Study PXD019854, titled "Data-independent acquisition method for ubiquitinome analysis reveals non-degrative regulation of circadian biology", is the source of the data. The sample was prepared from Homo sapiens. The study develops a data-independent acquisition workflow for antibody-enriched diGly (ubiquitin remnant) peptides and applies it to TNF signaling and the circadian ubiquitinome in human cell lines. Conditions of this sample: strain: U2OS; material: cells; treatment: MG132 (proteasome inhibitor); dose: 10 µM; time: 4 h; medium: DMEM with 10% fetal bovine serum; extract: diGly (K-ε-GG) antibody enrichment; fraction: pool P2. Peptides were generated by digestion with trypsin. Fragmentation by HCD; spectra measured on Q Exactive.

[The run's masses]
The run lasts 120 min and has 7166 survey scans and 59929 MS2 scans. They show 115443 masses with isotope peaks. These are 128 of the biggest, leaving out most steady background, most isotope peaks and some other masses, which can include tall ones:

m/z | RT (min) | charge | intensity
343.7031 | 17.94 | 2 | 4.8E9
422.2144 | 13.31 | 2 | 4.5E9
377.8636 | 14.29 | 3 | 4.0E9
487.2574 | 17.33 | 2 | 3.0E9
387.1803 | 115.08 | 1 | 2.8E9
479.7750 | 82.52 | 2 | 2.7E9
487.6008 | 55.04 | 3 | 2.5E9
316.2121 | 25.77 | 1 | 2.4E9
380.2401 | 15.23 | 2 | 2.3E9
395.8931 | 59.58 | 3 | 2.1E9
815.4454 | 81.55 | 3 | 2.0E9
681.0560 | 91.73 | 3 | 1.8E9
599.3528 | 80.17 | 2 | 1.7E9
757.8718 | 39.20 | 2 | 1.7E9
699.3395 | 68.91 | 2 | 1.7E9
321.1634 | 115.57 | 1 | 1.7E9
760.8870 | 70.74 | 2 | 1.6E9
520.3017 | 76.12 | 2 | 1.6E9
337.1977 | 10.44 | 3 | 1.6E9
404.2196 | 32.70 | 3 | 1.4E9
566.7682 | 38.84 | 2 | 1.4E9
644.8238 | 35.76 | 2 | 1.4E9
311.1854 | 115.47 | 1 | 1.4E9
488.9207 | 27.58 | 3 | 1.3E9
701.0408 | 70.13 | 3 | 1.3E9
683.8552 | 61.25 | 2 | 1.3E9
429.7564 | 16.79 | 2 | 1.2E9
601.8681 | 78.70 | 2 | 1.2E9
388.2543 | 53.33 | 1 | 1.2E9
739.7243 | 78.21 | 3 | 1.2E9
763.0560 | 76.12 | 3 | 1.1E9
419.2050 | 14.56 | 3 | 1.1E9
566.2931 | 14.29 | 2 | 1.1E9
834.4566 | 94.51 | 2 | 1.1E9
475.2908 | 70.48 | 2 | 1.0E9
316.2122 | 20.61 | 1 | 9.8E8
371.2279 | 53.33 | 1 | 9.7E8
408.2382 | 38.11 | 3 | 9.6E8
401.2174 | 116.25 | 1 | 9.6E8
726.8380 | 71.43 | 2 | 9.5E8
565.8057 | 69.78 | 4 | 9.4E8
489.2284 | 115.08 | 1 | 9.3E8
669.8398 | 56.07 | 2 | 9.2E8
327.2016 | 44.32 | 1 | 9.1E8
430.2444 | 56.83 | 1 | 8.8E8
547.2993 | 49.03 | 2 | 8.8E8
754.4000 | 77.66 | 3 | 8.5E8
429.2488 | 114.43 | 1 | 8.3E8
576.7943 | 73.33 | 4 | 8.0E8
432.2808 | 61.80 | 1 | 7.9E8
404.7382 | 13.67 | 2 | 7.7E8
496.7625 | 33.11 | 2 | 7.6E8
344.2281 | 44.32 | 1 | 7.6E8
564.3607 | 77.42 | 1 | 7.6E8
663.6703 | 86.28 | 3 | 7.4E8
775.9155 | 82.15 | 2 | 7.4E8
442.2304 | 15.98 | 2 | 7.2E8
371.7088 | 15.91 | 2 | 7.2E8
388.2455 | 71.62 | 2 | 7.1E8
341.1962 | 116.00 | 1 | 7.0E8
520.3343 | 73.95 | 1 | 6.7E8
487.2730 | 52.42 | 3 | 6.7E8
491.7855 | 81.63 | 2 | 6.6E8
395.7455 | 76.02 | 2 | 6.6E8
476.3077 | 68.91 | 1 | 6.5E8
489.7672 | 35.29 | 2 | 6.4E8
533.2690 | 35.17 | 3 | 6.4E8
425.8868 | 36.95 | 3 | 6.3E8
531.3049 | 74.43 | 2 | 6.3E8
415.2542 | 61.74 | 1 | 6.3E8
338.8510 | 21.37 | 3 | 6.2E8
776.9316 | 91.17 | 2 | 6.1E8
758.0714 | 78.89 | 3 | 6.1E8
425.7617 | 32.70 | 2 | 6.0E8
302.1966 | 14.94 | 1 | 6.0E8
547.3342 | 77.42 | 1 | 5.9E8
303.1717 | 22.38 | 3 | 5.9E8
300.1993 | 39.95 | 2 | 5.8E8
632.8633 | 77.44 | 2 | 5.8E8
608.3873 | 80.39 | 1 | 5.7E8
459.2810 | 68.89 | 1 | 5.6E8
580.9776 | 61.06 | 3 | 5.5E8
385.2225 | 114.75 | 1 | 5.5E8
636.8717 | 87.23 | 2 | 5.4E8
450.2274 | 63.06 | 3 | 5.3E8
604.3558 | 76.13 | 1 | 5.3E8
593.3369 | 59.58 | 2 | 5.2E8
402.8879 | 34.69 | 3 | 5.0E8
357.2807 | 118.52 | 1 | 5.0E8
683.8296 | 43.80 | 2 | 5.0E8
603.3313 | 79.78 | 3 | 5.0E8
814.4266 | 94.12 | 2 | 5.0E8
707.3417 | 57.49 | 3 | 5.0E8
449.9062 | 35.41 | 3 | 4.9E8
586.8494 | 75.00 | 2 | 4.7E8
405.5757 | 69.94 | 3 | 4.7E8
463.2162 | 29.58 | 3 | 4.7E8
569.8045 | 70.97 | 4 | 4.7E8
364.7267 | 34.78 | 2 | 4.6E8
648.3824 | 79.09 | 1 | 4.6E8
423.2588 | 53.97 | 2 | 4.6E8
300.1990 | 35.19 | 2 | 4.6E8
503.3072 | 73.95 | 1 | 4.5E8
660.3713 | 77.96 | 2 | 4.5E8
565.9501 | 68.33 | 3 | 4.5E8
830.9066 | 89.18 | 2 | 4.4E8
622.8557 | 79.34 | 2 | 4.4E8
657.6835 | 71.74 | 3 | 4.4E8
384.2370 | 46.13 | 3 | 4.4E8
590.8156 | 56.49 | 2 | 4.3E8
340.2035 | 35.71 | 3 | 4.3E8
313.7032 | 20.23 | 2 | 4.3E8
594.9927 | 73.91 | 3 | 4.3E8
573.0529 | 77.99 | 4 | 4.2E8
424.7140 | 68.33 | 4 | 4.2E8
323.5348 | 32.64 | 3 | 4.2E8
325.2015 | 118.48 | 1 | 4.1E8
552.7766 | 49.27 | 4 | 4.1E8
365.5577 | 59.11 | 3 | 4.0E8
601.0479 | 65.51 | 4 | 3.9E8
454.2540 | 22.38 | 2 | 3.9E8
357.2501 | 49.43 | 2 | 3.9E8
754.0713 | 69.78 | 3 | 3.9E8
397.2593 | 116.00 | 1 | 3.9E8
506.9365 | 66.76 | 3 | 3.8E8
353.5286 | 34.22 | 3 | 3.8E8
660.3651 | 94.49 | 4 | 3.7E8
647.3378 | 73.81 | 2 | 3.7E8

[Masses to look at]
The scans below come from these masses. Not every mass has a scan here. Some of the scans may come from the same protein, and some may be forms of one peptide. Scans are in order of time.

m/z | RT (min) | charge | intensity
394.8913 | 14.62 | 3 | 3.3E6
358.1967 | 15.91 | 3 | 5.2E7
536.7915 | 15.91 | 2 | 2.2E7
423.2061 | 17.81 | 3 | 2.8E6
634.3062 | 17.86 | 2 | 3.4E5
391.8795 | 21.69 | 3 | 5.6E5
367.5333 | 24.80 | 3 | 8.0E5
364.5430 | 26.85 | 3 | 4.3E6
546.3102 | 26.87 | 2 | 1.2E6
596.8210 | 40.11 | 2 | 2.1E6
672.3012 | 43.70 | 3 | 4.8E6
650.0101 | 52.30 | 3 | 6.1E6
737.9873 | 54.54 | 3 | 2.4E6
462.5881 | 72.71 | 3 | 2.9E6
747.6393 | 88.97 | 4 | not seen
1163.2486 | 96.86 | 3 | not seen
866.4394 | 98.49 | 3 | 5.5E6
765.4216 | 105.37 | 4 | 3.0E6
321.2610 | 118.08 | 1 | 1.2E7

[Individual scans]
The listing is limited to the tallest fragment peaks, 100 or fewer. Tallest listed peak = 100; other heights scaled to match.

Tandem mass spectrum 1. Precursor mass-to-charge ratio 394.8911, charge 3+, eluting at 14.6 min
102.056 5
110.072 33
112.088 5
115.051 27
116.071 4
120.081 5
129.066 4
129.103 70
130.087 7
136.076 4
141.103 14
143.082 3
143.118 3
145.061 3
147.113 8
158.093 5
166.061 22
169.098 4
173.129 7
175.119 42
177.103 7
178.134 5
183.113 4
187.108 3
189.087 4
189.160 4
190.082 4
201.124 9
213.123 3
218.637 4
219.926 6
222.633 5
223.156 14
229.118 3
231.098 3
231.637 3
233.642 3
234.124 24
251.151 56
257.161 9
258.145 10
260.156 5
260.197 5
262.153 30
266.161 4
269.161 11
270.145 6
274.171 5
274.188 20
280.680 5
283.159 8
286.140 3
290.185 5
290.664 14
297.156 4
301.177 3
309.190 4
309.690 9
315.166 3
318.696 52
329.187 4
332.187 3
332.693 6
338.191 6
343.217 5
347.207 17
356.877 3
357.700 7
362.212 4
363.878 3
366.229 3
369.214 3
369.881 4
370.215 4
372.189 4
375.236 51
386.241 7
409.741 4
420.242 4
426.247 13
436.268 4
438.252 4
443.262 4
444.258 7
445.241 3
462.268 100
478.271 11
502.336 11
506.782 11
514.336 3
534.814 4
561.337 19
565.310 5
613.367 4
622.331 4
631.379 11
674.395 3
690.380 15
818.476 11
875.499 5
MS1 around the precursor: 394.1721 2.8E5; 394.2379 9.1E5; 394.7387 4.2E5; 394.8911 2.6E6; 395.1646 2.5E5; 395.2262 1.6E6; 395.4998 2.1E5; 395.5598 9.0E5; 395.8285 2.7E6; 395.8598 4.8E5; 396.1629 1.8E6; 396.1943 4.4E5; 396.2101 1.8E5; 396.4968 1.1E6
Ions assigned: 175.119 = y(1) +R | 274.188 = y(2) +V | 375.236 = y(3) +T | 462.268 = y(4) +S | 231.637 = y(4)(2+) | 561.337 = y(5) +V | 690.380 = y(6) +E | 251.151 = b(2) +LH | 622.331 = b(4) +K[GG]E | 158.093 = y(1)-17 | 257.161 = y(2)-17 | 444.258 = y(4)-18 | 445.241 = y(4)-17 | 222.633 = y(4)-18(2+) | 223.156 = a(2) | 102.056 = immonium E | 110.072 = immonium H | 112.088 = immonium R-17
Shortlist:
  LHK[GG]EVSTVR, 99%
Source protein: Sperm-associated antigen 4 protein (SPAG4, Q9NPE6)

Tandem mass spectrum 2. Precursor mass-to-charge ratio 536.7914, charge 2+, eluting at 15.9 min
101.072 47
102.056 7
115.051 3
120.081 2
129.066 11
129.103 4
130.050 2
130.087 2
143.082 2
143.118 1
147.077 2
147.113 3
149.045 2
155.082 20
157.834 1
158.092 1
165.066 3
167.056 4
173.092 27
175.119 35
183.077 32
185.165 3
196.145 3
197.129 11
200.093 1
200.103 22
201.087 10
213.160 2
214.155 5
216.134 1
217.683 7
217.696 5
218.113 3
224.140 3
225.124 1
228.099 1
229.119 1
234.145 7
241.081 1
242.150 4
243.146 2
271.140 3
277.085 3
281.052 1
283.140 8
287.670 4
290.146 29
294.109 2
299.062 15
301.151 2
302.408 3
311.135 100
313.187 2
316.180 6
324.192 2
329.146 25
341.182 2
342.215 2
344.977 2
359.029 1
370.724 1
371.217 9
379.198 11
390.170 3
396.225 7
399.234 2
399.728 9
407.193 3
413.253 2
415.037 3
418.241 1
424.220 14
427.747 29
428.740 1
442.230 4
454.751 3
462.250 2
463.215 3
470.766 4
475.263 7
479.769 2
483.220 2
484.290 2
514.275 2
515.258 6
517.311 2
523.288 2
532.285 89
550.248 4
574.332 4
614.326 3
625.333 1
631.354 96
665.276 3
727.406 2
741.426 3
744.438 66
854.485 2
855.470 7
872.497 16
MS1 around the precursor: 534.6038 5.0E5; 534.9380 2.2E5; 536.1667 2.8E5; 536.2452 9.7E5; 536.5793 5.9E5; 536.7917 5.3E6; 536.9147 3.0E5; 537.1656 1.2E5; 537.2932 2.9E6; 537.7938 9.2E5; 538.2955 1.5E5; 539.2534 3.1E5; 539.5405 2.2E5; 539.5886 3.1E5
Ions assigned: 175.119 = y(1) +R | 290.146 = y(2) +D | 532.285 = y(3) +K[GG] | 631.354 = y(4) +V | 316.180 = y(4)(2+) | 744.438 = y(5) +L | 872.497 = y(6) +Q | 201.087 = b(2) +EA | 329.146 = b(3) +Q | 442.230 = b(4) +L | 158.092 = y(1)-17 | 514.275 = y(3)-18 | 515.258 = y(3)-17 | 614.326 = y(4)-17 | 727.406 = y(5)-17 | 854.485 = y(6)-18 | 855.470 = y(6)-17 | 427.747 = y(6)-18(2+) | 183.077 = b(2)-18 | 311.135 = b(3)-18 | 424.220 = b(4)-18 | 523.288 = b(5)-18 | 102.056 = a(1) | 173.092 = a(2) | 301.151 = a(3) | 185.165 = internal-LV-28 | 200.103 = internal-AQ | 213.160 = internal-LV | 214.155 = internal-QL-28 | 242.150 = internal-QL | 313.187 = internal-AQL | 342.215 = internal-VK[GG] | 101.072 = immonium Q
Shortlist:
  EAQLVK[GG]DR, 99%
Source protein: Solute carrier family 12 member 4 (SLC12A4, Q9UP95) (or a close relative)

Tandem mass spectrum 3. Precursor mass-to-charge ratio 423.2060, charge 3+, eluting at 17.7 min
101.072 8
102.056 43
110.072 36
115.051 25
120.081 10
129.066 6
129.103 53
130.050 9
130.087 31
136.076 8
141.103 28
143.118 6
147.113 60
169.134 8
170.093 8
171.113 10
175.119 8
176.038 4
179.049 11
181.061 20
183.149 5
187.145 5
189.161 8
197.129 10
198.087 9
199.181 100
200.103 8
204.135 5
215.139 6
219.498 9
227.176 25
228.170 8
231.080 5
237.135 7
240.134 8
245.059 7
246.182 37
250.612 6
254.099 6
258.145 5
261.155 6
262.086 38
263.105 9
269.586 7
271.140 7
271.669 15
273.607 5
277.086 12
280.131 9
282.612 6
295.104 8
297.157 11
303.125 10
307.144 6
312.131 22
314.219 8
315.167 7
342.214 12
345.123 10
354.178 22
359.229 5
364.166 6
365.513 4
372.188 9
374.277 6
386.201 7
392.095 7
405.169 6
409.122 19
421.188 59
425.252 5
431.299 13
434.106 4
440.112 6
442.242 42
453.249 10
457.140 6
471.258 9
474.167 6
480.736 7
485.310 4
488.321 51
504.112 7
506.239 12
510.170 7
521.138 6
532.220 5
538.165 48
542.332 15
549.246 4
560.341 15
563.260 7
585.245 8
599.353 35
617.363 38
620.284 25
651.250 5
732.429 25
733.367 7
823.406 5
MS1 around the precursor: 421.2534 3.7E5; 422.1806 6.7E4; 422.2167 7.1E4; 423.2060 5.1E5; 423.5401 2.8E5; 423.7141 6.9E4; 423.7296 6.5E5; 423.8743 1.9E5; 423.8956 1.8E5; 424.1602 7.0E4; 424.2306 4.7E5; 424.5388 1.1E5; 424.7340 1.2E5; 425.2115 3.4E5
Ions assigned: 147.113 = y(1) +K | 246.182 = y(2) +V | 488.321 = y(3) +K[GG] | 617.363 = y(4) +E | 262.086 = b(2) +NM[Oxidation] | 409.122 = b(3) +M[Oxidation] | 538.165 = b(4) +E | 651.250 = b(5) +I | 129.103 = y(1)-18 | 130.087 = y(1)-17 | 228.170 = y(2)-18 | 599.353 = y(4)-18 | 198.087 = b(2)-64 | 245.059 = b(2)-17 | 345.123 = b(3)-64 | 392.095 = b(3)-17 | 474.167 = b(4)-64 | 521.138 = b(4)-17 | 510.170 = a(4) | 453.249 = internal-EK[GG]V-18 | 471.258 = internal-EK[GG]V | 102.056 = immonium E
Shortlist:
  NM[Oxidation]M[Oxidation]EIEK[GG]VK, 99%
Source protein: Solute carrier family 12 member 4 (SLC12A4, Q9UP95)

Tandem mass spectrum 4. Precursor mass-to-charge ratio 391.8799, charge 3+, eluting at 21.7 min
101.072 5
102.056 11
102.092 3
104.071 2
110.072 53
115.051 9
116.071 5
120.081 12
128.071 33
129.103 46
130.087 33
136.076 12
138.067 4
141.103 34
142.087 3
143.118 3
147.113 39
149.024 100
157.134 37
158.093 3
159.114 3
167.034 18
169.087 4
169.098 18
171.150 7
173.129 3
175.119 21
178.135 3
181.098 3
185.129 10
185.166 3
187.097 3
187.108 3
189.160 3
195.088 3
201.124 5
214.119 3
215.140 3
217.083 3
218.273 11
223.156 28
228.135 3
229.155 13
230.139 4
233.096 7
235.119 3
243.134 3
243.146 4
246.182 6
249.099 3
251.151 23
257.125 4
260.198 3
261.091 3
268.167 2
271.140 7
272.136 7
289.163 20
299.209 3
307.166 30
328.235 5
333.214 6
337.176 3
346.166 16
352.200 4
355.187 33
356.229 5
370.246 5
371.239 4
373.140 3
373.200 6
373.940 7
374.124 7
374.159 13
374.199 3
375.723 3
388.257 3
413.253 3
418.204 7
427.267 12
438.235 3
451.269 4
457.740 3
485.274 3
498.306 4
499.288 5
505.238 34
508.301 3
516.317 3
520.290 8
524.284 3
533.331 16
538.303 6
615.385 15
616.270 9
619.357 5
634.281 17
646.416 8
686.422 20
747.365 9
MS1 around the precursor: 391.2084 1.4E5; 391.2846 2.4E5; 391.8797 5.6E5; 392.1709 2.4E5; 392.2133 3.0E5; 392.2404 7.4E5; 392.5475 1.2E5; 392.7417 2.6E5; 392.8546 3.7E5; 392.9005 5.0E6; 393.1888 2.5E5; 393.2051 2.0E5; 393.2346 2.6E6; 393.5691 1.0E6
Ions assigned: 175.119 = y(1) +R | 289.163 = y(2) +N | 418.204 = y(3) +E | 505.238 = y(4) +S | 634.281 = y(5) +E | 747.365 = y(6) +L | 185.129 = b(2) +AL | 427.267 = b(3) +K[GG] | 158.093 = y(1)-17 | 272.136 = y(2)-17 | 616.270 = y(5)-18 | 157.134 = a(2) | 102.056 = immonium E
Shortlist:
  ALK[GG]LESENR, 99%
Source protein: DNA-directed RNA polymerase I subunit RPA1 (POLR1A, O95602)

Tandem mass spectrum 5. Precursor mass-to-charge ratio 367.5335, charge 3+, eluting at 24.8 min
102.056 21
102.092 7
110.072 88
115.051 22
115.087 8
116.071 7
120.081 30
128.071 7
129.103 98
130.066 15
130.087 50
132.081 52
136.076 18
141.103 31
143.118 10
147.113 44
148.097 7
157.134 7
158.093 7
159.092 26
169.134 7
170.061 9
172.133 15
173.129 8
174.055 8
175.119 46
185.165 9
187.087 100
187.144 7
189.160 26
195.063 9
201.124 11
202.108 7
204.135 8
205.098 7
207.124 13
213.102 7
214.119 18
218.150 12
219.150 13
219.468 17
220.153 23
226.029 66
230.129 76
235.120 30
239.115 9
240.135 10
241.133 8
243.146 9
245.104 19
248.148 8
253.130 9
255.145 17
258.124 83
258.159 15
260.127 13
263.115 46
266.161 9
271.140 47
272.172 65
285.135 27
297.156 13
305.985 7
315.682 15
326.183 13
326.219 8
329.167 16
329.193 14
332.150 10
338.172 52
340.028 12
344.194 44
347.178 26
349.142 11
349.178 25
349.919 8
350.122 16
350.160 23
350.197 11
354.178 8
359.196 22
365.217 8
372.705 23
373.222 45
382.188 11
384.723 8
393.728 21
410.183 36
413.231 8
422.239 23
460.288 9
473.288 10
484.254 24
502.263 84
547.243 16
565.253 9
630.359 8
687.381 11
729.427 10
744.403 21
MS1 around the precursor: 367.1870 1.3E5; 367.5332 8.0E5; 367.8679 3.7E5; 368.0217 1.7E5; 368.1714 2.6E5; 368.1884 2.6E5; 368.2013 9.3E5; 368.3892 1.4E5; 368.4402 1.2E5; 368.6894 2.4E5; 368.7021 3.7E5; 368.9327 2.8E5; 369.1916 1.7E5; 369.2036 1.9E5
Ions assigned: 175.119 = y(1) +R | 272.172 = y(2) +P | 373.222 = y(3) +T | 502.263 = y(4) +E | 744.403 = y(5) +K[GG] | 372.705 = y(5)(2+) | 422.239 = y(6)(2+) +V | 258.124 = b(2) +AW | 158.093 = y(1)-17 | 255.145 = y(2)-17 | 484.254 = y(4)-18 | 413.231 = y(6)-18(2+) | 230.129 = a(2) | 102.056 = immonium E | 159.092 = immonium W
Shortlist:
  AWVK[GG]ETPR, 99%
Source protein: DNA-directed RNA polymerase I subunit RPA1 (POLR1A, O95602)

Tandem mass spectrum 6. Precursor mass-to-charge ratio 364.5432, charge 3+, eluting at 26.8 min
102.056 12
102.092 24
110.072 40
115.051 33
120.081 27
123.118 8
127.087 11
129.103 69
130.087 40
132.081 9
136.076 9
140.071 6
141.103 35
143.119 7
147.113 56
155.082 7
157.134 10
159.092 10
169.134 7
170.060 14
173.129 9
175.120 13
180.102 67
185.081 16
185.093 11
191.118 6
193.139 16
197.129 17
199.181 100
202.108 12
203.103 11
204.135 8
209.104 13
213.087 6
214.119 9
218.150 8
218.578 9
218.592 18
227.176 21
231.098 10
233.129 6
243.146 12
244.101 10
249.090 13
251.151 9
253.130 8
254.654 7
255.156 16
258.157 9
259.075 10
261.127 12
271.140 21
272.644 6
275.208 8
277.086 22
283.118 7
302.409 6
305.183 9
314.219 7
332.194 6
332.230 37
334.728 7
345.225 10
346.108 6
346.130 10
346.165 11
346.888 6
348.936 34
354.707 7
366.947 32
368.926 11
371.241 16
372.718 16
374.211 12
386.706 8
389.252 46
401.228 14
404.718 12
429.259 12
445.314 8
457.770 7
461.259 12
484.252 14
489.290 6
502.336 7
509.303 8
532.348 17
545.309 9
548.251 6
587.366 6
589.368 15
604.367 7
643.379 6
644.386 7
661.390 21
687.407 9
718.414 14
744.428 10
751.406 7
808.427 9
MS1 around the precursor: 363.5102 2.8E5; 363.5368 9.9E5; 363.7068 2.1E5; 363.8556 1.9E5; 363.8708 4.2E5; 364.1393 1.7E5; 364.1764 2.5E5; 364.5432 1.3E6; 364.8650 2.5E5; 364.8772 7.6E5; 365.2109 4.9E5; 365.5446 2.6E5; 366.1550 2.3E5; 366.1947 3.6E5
Ions assigned: 147.113 = y(1) +K | 389.252 = y(2) +K[GG] | 502.336 = y(3) +I | 589.368 = y(4) +S | 718.414 = y(5) +E | 227.176 = b(2) +LL | 374.211 = b(3) +M[Oxidation] | 129.103 = y(1)-18 | 130.087 = y(1)-17 | 371.241 = y(2)-18 | 199.181 = a(2) | 102.056 = immonium E
Shortlist:
  LLM[Oxidation]ESIK[GG]K, 99%
Source protein: DNA-directed RNA polymerase I subunit RPA1 (POLR1A, O95602)

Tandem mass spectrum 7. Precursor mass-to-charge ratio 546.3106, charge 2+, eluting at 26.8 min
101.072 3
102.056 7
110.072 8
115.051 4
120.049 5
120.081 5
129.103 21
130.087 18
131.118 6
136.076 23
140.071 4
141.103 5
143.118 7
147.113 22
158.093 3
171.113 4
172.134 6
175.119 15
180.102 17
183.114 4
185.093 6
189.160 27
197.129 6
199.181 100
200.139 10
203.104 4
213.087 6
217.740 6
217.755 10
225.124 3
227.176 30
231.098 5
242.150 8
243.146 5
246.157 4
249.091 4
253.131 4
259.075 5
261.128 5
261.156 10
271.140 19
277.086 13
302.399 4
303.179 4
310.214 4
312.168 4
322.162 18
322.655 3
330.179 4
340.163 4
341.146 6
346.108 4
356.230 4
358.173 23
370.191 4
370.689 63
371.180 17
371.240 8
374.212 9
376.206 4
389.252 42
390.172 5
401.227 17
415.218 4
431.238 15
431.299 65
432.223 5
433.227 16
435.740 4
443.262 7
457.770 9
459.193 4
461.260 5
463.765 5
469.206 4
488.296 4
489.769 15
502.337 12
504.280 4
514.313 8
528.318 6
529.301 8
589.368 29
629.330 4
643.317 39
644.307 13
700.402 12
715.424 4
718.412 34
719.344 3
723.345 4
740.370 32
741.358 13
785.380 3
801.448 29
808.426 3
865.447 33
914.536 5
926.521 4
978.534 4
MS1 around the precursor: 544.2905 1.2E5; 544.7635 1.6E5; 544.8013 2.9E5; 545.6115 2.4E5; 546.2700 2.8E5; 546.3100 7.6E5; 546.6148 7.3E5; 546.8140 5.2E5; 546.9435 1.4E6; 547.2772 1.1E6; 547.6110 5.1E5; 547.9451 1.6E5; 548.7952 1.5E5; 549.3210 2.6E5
The same neutral mass as scan 6, in a different charge state and at about the same time. Shared peaks include scan 6's b(2), b(3), y(1), y(2), y(3), y(4) and y(5).
Ions assigned: 147.113 = y(1) +K | 389.252 = y(2) +K[GG] | 502.337 = y(3) +I | 589.368 = y(4) +S | 718.412 = y(5) +E | 865.447 = y(6) +M[Oxidation] | 433.227 = y(6)(2+) | 978.534 = y(7) +L | 489.769 = y(7)(2+) | 227.176 = b(2) +LL | 374.212 = b(3) +M[Oxidation] | 129.103 = y(1)-18 | 130.087 = y(1)-17 | 371.240 = y(2)-18 | 700.402 = y(5)-18 | 801.448 = y(6)-64 | 401.227 = y(6)-64(2+) | 914.536 = y(7)-64 | 457.770 = y(7)-64(2+) | 310.214 = b(3)-64 | 199.181 = a(2) | 514.313 = precursor-64(2+) | 390.172 = internal-LM[Oxidation]E | 443.262 = internal-SIK[GG] | 102.056 = immonium E
Shortlist:
  LLM[Oxidation]ESIK[GG]K, 99%
Source protein: DNA-directed RNA polymerase I subunit RPA1 (POLR1A, O95602)

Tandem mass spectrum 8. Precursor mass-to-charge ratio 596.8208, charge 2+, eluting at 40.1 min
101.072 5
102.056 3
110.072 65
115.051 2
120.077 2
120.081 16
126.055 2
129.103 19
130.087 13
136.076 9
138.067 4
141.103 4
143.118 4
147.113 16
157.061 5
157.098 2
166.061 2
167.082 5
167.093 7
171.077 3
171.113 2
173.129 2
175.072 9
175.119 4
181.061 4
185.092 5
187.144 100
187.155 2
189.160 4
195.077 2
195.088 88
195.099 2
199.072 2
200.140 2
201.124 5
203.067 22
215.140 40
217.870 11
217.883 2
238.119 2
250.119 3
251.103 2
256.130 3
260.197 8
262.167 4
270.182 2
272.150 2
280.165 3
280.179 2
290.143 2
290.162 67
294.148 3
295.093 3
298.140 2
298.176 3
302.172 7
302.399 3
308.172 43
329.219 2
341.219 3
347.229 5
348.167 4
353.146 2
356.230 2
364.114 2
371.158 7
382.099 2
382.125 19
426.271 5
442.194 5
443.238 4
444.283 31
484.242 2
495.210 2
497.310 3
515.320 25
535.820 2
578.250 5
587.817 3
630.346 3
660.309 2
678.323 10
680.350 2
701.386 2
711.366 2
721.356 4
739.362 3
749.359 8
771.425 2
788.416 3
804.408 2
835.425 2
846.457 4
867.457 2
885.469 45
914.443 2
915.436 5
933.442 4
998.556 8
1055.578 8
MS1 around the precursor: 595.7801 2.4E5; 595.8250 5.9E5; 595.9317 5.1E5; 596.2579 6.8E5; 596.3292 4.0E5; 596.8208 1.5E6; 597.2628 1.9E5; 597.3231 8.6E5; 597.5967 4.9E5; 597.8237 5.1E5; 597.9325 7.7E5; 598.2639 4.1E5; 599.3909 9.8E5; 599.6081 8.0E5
Ions assigned: 147.113 = y(1) +K | 260.197 = y(2) +L | 347.229 = y(3) +S | 444.283 = y(4) +P | 515.320 = y(5) +A | 630.346 = y(6) +D | 701.386 = y(7) +A | 788.416 = y(8) +S | 885.469 = y(9) +P | 443.238 = y(9)(2+) | 998.556 = y(10) +L | 1055.578 = y(11) +G | 195.088 = b(2) +HG | 308.172 = b(3) +L | 678.323 = b(7) | 749.359 = b(8) +A | 933.442 = b(10) +PS | 129.103 = y(1)-18 | 130.087 = y(1)-17 | 329.219 = y(3)-18 | 426.271 = y(4)-18 | 497.310 = y(5)-18 | 867.457 = y(9)-18 | 290.162 = b(3)-18 | 660.309 = b(7)-18 | 915.436 = b(10)-18 | 167.093 = a(2) | 280.179 = a(3) | 587.817 = precursor-18(2+) | 143.118 = internal-GL-28 | 157.098 = internal-PS-28 | 167.082 = internal-PS-18 | 171.113 = internal-GL | 173.129 = internal-SL-28 | 185.092 = internal-PS | 201.124 = internal-SL | 238.119 = internal-PSA-18 | 256.130 = internal-PSA | 280.165 = internal-LPS-18 | 298.176 = internal-LPS | 371.158 = internal-PSAD | 442.194 = internal-PSADA | 110.072 = immonium H
Shortlist:
  HGLPSADAPSLK, 99%
Source protein: Solute carrier family 12 member 4 (SLC12A4, Q9UP95)

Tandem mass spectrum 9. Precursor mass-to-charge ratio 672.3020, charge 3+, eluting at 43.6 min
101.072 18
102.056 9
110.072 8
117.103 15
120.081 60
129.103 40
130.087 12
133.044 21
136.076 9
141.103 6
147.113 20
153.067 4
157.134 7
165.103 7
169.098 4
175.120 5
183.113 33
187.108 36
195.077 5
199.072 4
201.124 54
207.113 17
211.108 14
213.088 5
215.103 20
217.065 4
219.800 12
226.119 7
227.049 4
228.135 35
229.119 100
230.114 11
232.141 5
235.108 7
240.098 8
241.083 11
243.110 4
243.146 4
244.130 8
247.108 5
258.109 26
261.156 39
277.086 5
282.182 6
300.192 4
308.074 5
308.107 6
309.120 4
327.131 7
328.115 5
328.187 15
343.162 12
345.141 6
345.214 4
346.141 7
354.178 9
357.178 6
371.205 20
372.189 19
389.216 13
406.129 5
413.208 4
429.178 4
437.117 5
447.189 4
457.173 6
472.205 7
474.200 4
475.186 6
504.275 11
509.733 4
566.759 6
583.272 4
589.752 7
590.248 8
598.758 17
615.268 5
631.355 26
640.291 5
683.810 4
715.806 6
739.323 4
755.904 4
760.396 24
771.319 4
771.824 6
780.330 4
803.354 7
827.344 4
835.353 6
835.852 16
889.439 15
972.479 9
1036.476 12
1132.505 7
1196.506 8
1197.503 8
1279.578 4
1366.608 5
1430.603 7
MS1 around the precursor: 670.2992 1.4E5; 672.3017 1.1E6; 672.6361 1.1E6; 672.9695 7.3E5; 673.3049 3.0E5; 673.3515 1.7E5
Ions assigned: 147.113 = y(1) +K | 261.156 = y(2) +N | 389.216 = y(3) +Q | 631.355 = y(4) +K[GG] | 760.396 = y(5) +E | 889.439 = y(6) +E | 1036.476 = y(7) +M[Oxidation] | 1196.506 = y(8) +C[Carbamidomethyl] | 598.758 = y(8)(2+) | 1430.603 = y(10) +SF | 715.806 = y(10)(2+) | 780.330 = y(11)(2+) +E | 229.119 = b(2) +ID | 328.187 = b(3) +V | 129.103 = y(1)-18 | 130.087 = y(1)-17 | 243.146 = y(2)-18 | 244.130 = y(2)-17 | 371.205 = y(3)-18 | 372.189 = y(3)-17 | 972.479 = y(7)-64 | 509.733 = y(7)-18(2+) | 1132.505 = y(8)-64 | 566.759 = y(8)-64(2+) | 589.752 = y(8)-18(2+) | 590.248 = y(8)-17(2+) | 1279.578 = y(9)-64 | 1366.608 = y(10)-64 | 683.810 = y(10)-64(2+) | 771.319 = y(11)-18(2+) | 835.353 = y(12)-18(2+) | 835.852 = y(12)-17(2+) | 211.108 = b(2)-18 | 201.124 = a(2) | 300.192 = a(3) | 187.108 = internal-DV-28 | 207.113 = internal-SF-28 | 215.103 = internal-DV | 228.135 = internal-VQ | 230.114 = internal-QE-28 | 235.108 = internal-SF | 240.098 = internal-QE-18 | 243.110 = internal-QN | 258.109 = internal-QE | 277.086 = internal-M[Oxidation]E | 308.074 = internal-C[Carbamidomethyl]M[Oxidation] | 308.107 = internal-FC[Carbamidomethyl] | 327.131 = internal-QES-18 | 343.162 = internal-DVQ | 345.141 = internal-QES | 357.178 = internal-VQE | 406.129 = internal-M[Oxidation]EE | 437.117 = internal-C[Carbamidomethyl]M[Oxidation]E | 472.205 = internal-DVQE | 101.072 = immonium Q | 102.056 = immonium E | 120.081 = immonium F | 133.044 = immonium C(cam) | 771.824 = y(11)-18(2+) isotope | 1197.503 = y(8) isotope
Shortlist:
  IDVQESFC[Carbamidomethyl]M[Oxidation]EEK[GG]QNK, 99%
Source protein: DNA-directed RNA polymerase I subunit RPA1 (POLR1A, O95602)

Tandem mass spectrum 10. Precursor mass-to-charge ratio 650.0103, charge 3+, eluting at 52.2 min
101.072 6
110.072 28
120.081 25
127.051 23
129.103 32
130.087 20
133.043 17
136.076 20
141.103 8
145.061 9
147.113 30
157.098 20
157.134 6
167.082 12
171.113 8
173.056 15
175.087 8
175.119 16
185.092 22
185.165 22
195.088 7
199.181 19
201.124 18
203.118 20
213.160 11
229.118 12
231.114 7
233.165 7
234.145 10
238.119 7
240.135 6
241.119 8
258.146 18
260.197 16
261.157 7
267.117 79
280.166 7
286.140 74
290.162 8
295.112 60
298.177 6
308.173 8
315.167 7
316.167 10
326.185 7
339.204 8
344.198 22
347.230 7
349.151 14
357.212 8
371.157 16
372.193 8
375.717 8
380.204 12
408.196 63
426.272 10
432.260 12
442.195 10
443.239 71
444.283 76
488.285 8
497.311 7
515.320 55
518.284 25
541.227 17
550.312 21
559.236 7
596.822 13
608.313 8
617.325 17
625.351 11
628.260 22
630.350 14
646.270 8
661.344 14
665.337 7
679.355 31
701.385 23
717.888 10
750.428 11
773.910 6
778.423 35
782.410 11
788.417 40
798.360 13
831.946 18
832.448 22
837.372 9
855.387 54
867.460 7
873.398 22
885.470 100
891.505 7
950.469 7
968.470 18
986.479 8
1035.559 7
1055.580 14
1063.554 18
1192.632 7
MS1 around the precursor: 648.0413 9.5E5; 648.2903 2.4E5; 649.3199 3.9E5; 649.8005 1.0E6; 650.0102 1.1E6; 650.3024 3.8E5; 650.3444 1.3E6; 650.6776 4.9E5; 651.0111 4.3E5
Relative to scan 8, this peptide measures about 755.38 Da heavier. The peaks in common include that scan's y(4), y(5), y(6), y(7), y(8), y(9), y(9)(2+) and y(11). Shifted by that mass: scan 8's b(2) to 950.469 (b(8) here), b(3) to 1063.554 (b(9) here).
Ions assigned: 147.113 = y(1) +K | 260.197 = y(2) +L | 347.230 = y(3) +S | 444.283 = y(4) +P | 515.320 = y(5) +A | 630.350 = y(6) +D | 701.385 = y(7) +A | 788.417 = y(8) +S | 885.470 = y(9) +P | 443.239 = y(9)(2+) | 1055.580 = y(11) +GL | 1192.632 = y(12) +H | 596.822 = y(12)(2+) | 717.888 = y(13)(2+) +K[GG] | 782.410 = y(14)(2+) +E | 831.946 = y(15)(2+) +V | 173.056 = b(2) +GD | 286.140 = b(3) +I | 950.469 = b(8) | 1063.554 = b(9) +L | 129.103 = y(1)-18 | 130.087 = y(1)-17 | 426.272 = y(4)-18 | 497.311 = y(5)-18 | 867.460 = y(9)-18 | 145.061 = a(2) | 258.146 = a(3) | 1035.559 = a(9) | 280.166 = internal-LPS-18 | 298.177 = internal-LPS | 308.173 = internal-HGL | 371.157 = internal-PSAD | 442.195 = internal-PSADA | 550.312 = internal-K[GG]HGL | 608.313 = internal-VEK[GG]H | 110.072 = immonium H | 832.448 = y(15)(2+) isotope
Shortlist:
  GDIVEK[GG]HGLPSADAPSLK, 99%
Source protein: Solute carrier family 12 member 4 (SLC12A4, Q9UP95)

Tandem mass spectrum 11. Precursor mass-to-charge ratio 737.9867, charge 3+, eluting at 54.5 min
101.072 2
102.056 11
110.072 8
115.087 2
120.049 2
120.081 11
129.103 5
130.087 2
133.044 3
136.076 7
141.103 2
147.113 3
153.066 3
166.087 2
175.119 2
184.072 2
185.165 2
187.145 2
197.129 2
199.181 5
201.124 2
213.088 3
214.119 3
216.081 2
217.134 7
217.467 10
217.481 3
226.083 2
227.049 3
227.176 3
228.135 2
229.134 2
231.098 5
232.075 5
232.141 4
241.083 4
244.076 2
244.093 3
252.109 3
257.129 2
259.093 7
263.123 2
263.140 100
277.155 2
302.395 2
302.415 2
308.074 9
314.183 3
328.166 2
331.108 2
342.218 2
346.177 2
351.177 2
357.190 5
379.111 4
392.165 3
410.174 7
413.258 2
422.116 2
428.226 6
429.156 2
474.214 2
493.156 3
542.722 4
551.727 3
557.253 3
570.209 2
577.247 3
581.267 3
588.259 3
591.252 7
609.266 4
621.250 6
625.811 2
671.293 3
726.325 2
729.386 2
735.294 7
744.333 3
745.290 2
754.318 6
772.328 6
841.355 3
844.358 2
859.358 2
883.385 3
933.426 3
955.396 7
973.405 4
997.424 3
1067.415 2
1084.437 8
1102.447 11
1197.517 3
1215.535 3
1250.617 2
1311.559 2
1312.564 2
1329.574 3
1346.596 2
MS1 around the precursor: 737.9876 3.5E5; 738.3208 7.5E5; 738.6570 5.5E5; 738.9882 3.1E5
Ions assigned: 166.087 = y(1) +F | 263.140 = y(2) +P | 410.174 = y(3) +M[Oxidation] | 570.209 = y(4) +C[Carbamidomethyl] | 883.385 = y(6) +K[GG]A | 997.424 = y(7) +N | 259.093 = b(2) +EE | 609.266 = b(5) +VNH | 772.328 = b(6) +Y | 859.358 = b(7) +S | 973.405 = b(8) +N | 1102.447 = b(9) +E | 551.727 = b(9)(2+) | 1215.535 = b(10) +I | 1329.574 = b(11) +N | 346.177 = y(3)-64 | 392.165 = y(3)-18 | 577.247 = y(5)-64 | 933.426 = y(7)-64 | 241.083 = b(2)-18 | 591.252 = b(5)-18 | 754.318 = b(6)-18 | 841.355 = b(7)-18 | 955.396 = b(8)-18 | 1084.437 = b(9)-18 | 542.722 = b(9)-18(2+) | 1197.517 = b(10)-18 | 1311.559 = b(11)-18 | 102.056 = a(1) | 231.098 = a(2) | 581.267 = a(5) | 744.333 = a(6) | 214.119 = internal-VN | 226.083 = internal-NE-18 | 228.135 = internal-IN | 232.075 = internal-AC[Carbamidomethyl] | 244.093 = internal-NE | 252.109 = internal-NH | 308.074 = internal-C[Carbamidomethyl]M[Oxidation] | 314.183 = internal-K[GG]A | 351.177 = internal-VNH | 357.190 = internal-NK[GG] | 379.111 = internal-AC[Carbamidomethyl]M[Oxidation] | 428.226 = internal-NK[GG]A | 474.214 = internal-K[GG]AC[Carbamidomethyl] | 588.259 = internal-NK[GG]AC[Carbamidomethyl] | 621.250 = internal-K[GG]AC[Carbamidomethyl]M[Oxidation] | 110.072 = immonium H | 120.081 = immonium F | 133.044 = immonium C(cam) | 136.076 = immonium Y | 1312.564 = b(11)-18 isotope
Shortlist:
  EEVNHYSNEINK[GG]AC[Carbamidomethyl]M[Oxidation]PF, 99%
Source protein: DNA-directed RNA polymerase I subunit RPA1 (POLR1A, O95602)

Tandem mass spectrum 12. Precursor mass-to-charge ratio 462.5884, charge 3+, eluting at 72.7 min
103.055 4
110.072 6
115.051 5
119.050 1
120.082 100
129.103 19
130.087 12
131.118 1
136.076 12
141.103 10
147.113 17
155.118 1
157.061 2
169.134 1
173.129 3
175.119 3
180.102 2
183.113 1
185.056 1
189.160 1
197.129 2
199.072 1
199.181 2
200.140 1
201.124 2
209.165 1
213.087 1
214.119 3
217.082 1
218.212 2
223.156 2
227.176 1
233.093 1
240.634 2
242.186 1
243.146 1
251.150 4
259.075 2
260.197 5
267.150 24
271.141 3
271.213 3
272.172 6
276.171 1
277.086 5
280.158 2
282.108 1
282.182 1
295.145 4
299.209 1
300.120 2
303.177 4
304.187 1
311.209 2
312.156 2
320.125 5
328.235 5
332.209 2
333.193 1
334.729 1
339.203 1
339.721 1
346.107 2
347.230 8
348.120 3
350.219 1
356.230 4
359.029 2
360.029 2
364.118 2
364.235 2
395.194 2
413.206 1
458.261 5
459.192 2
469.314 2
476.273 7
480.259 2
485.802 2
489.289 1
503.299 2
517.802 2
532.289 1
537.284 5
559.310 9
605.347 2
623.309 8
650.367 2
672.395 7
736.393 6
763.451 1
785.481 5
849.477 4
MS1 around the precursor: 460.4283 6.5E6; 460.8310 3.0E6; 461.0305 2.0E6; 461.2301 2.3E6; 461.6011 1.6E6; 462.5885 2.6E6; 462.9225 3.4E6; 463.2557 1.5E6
Ions assigned: 147.113 = y(1) +K | 260.197 = y(2) +I | 347.230 = y(3) +S | 476.273 = y(4) +E | 623.309 = y(5) +M[Oxidation] | 312.156 = y(5)(2+) | 736.393 = y(6) +L | 849.477 = y(7) +L | 295.145 = b(2) +FF | 537.284 = b(3) +K[GG] | 650.367 = b(4) +L | 763.451 = b(5) +L | 129.103 = y(1)-18 | 130.087 = y(1)-17 | 242.186 = y(2)-18 | 458.261 = y(4)-18 | 559.310 = y(5)-64 | 280.158 = y(5)-64(2+) | 672.395 = y(6)-64 | 785.481 = y(7)-64 | 267.150 = a(2) | 173.129 = internal-SI-28 | 183.113 = internal-SI-18 | 199.072 = internal-ES-18 | 199.181 = internal-LL-28 | 201.124 = internal-SI | 217.082 = internal-ES | 227.176 = internal-LL | 259.075 = internal-M[Oxidation]E-18 | 277.086 = internal-M[Oxidation]E | 328.235 = internal-K[GG]L-28 | 346.107 = internal-M[Oxidation]ES-18 | 356.230 = internal-K[GG]L | 364.118 = internal-M[Oxidation]ES | 469.314 = internal-K[GG]LL | 503.299 = internal-FK[GG]L | 120.082 = immonium F
Shortlist:
  FFK[GG]LLM[Oxidation]ESIK, 99%
Source protein: DNA-directed RNA polymerase I subunit RPA1 (POLR1A, O95602)

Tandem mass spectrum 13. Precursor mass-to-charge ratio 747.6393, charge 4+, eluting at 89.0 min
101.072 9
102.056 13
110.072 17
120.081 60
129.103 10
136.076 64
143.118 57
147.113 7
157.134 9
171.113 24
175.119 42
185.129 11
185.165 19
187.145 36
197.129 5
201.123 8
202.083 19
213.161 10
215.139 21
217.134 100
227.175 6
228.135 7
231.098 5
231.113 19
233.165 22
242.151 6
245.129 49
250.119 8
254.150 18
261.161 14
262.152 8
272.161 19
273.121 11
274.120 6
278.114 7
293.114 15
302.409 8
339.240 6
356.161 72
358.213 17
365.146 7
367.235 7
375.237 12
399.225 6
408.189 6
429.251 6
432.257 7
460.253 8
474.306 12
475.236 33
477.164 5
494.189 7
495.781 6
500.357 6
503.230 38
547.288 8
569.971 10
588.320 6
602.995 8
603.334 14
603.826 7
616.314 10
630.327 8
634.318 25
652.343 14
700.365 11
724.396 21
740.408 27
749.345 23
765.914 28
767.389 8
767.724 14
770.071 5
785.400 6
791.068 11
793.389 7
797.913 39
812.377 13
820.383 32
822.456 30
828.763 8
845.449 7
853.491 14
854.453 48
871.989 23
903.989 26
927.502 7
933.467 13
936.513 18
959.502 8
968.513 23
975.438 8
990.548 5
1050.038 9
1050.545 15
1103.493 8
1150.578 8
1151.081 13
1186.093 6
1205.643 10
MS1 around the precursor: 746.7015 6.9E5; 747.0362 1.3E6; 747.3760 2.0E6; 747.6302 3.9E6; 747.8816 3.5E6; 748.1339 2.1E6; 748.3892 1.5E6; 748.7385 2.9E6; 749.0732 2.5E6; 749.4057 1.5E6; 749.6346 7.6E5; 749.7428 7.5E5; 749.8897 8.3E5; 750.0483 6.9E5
Ions assigned: 175.119 = y(1) +R | 262.152 = y(2) +S | 375.237 = y(3) +L | 474.306 = y(4) +V | 740.408 = y(6) +HE | 853.491 = y(7) +L | 990.548 = y(8) +H | 495.781 = y(8)(2+) | 1205.643 = y(10) +SQ | 724.396 = y(11)(2+) +K[GG] | 358.213 = y(3)-17 | 356.161 = b(3)-17 | 503.230 = b(4)-17 | 616.314 = b(5)-17 | 101.072 = a(1) | 254.150 = internal-LAS-18 | 272.161 = internal-LAS | 273.121 = internal-ASN | 365.146 = internal-SNY | 429.251 = internal-PFLA | 494.189 = internal-SNYE | 630.327 = internal-PFLASN | 102.056 = immonium E | 110.072 = immonium H | 120.081 = immonium F | 136.076 = immonium Y
Shortlist:
  QFPFLASNYEVIMK[GG]SQHLHEVLSR, 90%
Source protein: DNA-directed RNA polymerase I subunit RPA1 (POLR1A, O95602)

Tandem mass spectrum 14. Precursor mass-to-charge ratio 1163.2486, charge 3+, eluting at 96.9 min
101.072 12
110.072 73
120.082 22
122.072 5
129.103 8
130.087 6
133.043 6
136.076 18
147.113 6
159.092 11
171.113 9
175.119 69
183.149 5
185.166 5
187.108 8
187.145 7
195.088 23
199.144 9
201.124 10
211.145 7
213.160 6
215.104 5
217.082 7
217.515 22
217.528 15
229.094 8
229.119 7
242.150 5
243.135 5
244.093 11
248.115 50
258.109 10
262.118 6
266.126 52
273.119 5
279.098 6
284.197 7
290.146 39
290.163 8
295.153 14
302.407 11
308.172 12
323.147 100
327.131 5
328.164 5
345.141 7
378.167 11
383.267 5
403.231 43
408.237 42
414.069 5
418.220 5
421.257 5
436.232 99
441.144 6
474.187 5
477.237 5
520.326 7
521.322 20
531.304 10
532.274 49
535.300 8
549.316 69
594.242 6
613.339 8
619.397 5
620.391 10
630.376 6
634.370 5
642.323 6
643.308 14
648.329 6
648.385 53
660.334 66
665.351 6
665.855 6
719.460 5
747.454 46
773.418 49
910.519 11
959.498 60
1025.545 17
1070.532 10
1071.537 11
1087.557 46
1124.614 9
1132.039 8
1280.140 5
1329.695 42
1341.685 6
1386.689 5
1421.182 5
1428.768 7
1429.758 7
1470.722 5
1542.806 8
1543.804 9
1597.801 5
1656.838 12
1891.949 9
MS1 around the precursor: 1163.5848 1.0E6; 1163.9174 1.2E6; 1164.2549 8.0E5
Ions assigned: 175.119 = y(1) +R | 290.146 = y(2) +D | 403.231 = y(3) +I | 532.274 = y(4) +E | 660.334 = y(5) +Q | 773.418 = y(6) +L | 959.498 = y(7) +W | 1087.557 = y(8) +Q | 1329.695 = y(9) +K[GG] | 665.351 = y(9)(2+) | 1428.768 = y(10) +V | 1542.806 = y(11) +N | 1656.838 = y(12) +N | 1132.039 = y(17)(2+) | 266.126 = b(3) +GAH | 323.147 = b(4) +G | 436.232 = b(5) +I | 549.316 = b(6) +I | 648.385 = b(7) +V | 747.454 = b(8) +V | 910.519 = b(9) +Y | 1025.545 = b(10) +D | 1124.614 = b(11) +V | 613.339 = b(12)(2+) +T | 1597.801 = b(15) +DQE | 273.119 = y(2)-17 | 642.323 = y(5)-18 | 643.308 = y(5)-17 | 1070.532 = y(8)-17 | 248.115 = b(3)-18 | 418.220 = b(5)-18 | 531.304 = b(6)-18 | 630.376 = b(7)-18 | 101.072 = a(2) | 295.153 = a(4) | 408.237 = a(5) | 521.322 = a(6) | 620.391 = a(7) | 719.460 = a(8) | 171.113 = internal-GI | 185.166 = internal-IV-28 | 187.108 = internal-DV-28 | 195.088 = internal-HG | 199.144 = internal-VV | 201.124 = internal-VT | 213.160 = internal-IV | 215.104 = internal-DV | 217.082 = internal-TD | 229.094 = internal-NN | 229.119 = internal-ID | 242.150 = internal-LQ | 243.135 = internal-EI | 244.093 = internal-DQ | 258.109 = internal-QE | 262.118 = internal-FN | 279.098 = internal-YD | 284.197 = internal-GII | 308.172 = internal-HGI | 327.131 = internal-TDQ-18 | 328.164 = internal-NNV | 345.141 = internal-TDQ | 378.167 = internal-VYD | 383.267 = internal-GIIV | 421.257 = internal-HGII | 474.187 = internal-TDQE | 477.237 = internal-VVYD | 110.072 = immonium H | 120.082 = immonium F | 136.076 = immonium Y | 159.092 = immonium W | 665.855 = y(9)(2+) isotope | 1071.537 = y(8)-17 isotope | 1543.804 = y(11) isotope
Shortlist:
  GAHGIIVVYDVTDQESFNNVK[GG]QWLQEIDR, 99%
Source protein: Ras-related protein Rab-1A (RAB1A, P62820)

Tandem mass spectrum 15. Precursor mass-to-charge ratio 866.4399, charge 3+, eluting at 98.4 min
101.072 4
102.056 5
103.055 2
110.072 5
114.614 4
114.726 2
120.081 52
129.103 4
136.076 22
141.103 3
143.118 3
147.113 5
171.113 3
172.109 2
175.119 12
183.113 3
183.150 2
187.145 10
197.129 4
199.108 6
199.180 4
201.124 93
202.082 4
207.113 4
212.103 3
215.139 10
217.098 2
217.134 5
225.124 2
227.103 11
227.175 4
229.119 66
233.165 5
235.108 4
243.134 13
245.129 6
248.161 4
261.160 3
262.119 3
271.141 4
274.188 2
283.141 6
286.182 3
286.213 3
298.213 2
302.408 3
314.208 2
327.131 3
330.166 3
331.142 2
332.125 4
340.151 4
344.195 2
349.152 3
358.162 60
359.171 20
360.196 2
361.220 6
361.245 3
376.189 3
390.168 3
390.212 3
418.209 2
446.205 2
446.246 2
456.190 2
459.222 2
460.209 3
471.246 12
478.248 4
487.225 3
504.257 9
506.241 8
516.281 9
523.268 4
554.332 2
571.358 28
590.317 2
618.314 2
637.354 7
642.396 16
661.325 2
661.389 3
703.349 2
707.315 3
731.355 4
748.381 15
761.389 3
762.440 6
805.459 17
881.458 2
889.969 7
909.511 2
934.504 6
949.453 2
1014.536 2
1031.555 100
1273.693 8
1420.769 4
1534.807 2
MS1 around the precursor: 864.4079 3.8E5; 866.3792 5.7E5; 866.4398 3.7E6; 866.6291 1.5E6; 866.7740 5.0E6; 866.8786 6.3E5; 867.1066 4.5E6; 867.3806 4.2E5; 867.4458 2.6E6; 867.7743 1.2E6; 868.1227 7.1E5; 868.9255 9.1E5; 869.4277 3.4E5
Ions assigned: 175.119 = y(1) +R | 274.188 = y(2) +V | 361.220 = y(3) +S | 571.358 = y(5) +PI | 286.182 = y(5)(2+) | 642.396 = y(6) +A | 805.459 = y(7) +Y | 934.504 = y(8) +E | 1031.555 = y(9) +P | 516.281 = y(9)(2+) | 1273.693 = y(10) +K[GG] | 637.354 = y(10)(2+) | 1420.769 = y(11) +F | 1534.807 = y(12) +N | 889.969 = y(14)(2+) +PF | 229.119 = b(2) +DL | 358.162 = b(3) +E | 471.246 = b(4) +L | 618.314 = b(5) +F | 344.195 = y(3)-17 | 172.109 = y(3)-18(2+) | 554.332 = y(5)-17 | 1014.536 = y(9)-17 | 881.458 = y(14)-17(2+) | 340.151 = b(3)-18 | 201.124 = a(2) | 330.166 = a(3) | 590.317 = a(5) | 199.108 = internal-PE-28 | 202.082 = internal-SN | 207.113 = internal-FS-28 | 212.103 = internal-NP | 215.139 = internal-LE-28 | 217.098 = internal-FS-18 | 217.134 = internal-PF-28 | 225.124 = internal-LE-18 | 227.103 = internal-PE | 233.165 = internal-LF-28 | 235.108 = internal-FS | 243.134 = internal-LE | 245.129 = internal-PF | 261.160 = internal-LF | 262.119 = internal-FN | 331.142 = internal-FSN-18 | 349.152 = internal-FSN | 359.171 = internal-NPF | 390.168 = internal-PEY | 390.212 = internal-FK[GG] | 446.205 = internal-FSNP | 504.257 = internal-NFK[GG] | 506.241 = internal-PFNF | 748.381 = internal-PFNFK[GG] | 102.056 = immonium E | 120.081 = immonium F | 136.076 = immonium Y
Shortlist:
  DLELFSNPFNFK[GG]PEYAPISVR, 99%
Source protein: EPM2A-interacting protein 1 (EPM2AIP1, Q7L775)

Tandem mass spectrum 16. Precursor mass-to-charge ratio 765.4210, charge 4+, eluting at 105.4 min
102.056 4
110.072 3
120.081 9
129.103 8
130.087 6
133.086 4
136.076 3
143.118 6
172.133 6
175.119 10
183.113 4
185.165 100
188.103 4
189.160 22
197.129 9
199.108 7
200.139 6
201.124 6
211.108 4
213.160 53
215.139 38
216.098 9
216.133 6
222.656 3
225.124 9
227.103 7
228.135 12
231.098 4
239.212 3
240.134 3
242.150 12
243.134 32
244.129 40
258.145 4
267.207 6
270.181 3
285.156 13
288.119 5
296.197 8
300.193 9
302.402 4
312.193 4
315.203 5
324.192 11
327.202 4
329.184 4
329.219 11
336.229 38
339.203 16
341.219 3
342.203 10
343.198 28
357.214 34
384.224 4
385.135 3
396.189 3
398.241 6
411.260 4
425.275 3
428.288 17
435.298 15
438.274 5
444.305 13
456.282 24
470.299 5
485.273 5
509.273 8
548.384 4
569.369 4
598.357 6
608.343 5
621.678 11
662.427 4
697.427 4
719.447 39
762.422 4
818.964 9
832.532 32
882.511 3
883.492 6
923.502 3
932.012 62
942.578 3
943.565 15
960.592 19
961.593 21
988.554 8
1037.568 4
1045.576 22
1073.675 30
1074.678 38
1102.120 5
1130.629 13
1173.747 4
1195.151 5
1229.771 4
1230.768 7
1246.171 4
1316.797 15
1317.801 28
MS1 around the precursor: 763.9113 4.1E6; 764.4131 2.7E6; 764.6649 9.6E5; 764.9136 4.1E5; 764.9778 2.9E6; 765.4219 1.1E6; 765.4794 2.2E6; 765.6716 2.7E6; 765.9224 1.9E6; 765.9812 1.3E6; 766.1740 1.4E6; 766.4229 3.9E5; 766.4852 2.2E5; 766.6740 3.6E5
Ions assigned: 175.119 = y(1) +R | 444.305 = y(3) +LR | 222.656 = y(3)(2+) | 762.422 = y(11)(2+) | 818.964 = y(12)(2+) +L | 883.492 = y(13)(2+) +E | 932.012 = y(14)(2+) +P | 621.678 = y(14)(3+) | 988.554 = y(15)(2+) +L | 1045.576 = y(16)(2+) +N | 1102.120 = y(17)(2+) +I | 1130.629 = y(18)(2+) +G | 1195.151 = y(19)(2+) +E | 243.134 = b(2) +EL | 342.203 = b(3) +V | 882.511 = y(7)-18 | 923.502 = y(14)-17(2+) | 225.124 = b(2)-18 | 324.192 = b(3)-18 | 102.056 = a(1) | 215.139 = a(2) | 285.156 = internal-GIN | 288.119 = internal-TEG | 327.202 = internal-VLN | 329.184 = internal-LNT | 341.219 = internal-INL | 398.241 = internal-GINL | 438.274 = internal-INLP | 120.081 = immonium F | 136.076 = immonium Y
Shortlist:
  ELVLNTEGINLPELFK[GG]YAEVLDLRR, 99%
Source protein: DNA-directed RNA polymerase I subunit RPA1 (POLR1A, O95602)

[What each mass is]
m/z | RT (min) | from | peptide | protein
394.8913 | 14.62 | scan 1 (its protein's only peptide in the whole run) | LHK[GG]EVSTVR | SPAG4 (rests on one peptide)
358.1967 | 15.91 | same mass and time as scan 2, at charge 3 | EAQLVK[GG]DR | SLC12A4 (or a close relative)
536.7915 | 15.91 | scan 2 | EAQLVK[GG]DR | SLC12A4 (or a close relative)
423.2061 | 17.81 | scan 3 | NM[Oxidation]M[Oxidation]EIEK[GG]VK | SLC12A4
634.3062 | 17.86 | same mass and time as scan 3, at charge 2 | NM[Oxidation]M[Oxidation]EIEK[GG]VK | SLC12A4
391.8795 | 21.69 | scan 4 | ALK[GG]LESENR | POLR1A
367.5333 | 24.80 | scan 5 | AWVK[GG]ETPR | POLR1A
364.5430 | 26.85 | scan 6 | LLM[Oxidation]ESIK[GG]K | POLR1A
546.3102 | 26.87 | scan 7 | LLM[Oxidation]ESIK[GG]K | POLR1A
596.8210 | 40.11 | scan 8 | HGLPSADAPSLK | SLC12A4
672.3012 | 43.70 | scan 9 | IDVQESFC[Carbamidomethyl]M[Oxidation]EEK[GG]QNK | POLR1A
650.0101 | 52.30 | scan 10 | GDIVEK[GG]HGLPSADAPSLK | SLC12A4
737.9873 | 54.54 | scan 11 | EEVNHYSNEINK[GG]AC[Carbamidomethyl]M[Oxidation]PF | POLR1A
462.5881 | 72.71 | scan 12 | FFK[GG]LLM[Oxidation]ESIK | POLR1A
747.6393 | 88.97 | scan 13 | QFPFLASNYEVIMK[GG]SQHLHEVLSR | POLR1A
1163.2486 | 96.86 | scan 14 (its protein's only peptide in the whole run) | GAHGIIVVYDVTDQESFNNVK[GG]QWLQEIDR | RAB1A (rests on one peptide)
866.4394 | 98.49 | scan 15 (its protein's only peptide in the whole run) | DLELFSNPFNFK[GG]PEYAPISVR | EPM2AIP1 (rests on one peptide)
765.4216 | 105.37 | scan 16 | ELVLNTEGINLPELFK[GG]YAEVLDLRR | POLR1A
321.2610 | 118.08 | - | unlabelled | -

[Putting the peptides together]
- Scans 2, 3, 8 and 10: 4 peptides of Solute carrier family 12 member 4 (SLC12A4, Q9UP95). These scans cover residues 388-405, 751-759 and 949-956 of its 1085 residues. 1 of the peptides could also come from a close relative.
- Scans 4, 5, 6, 7, 9, 11, 12, 13 and 16: 8 peptides of DNA-directed RNA polymerase I subunit RPA1 (POLR1A, O95602). These scans cover residues 715-722, 867-883, 1036-1059, 1102-1110, 1297-1311, 1346-1356 and 1575-1599 of its 1720 residues.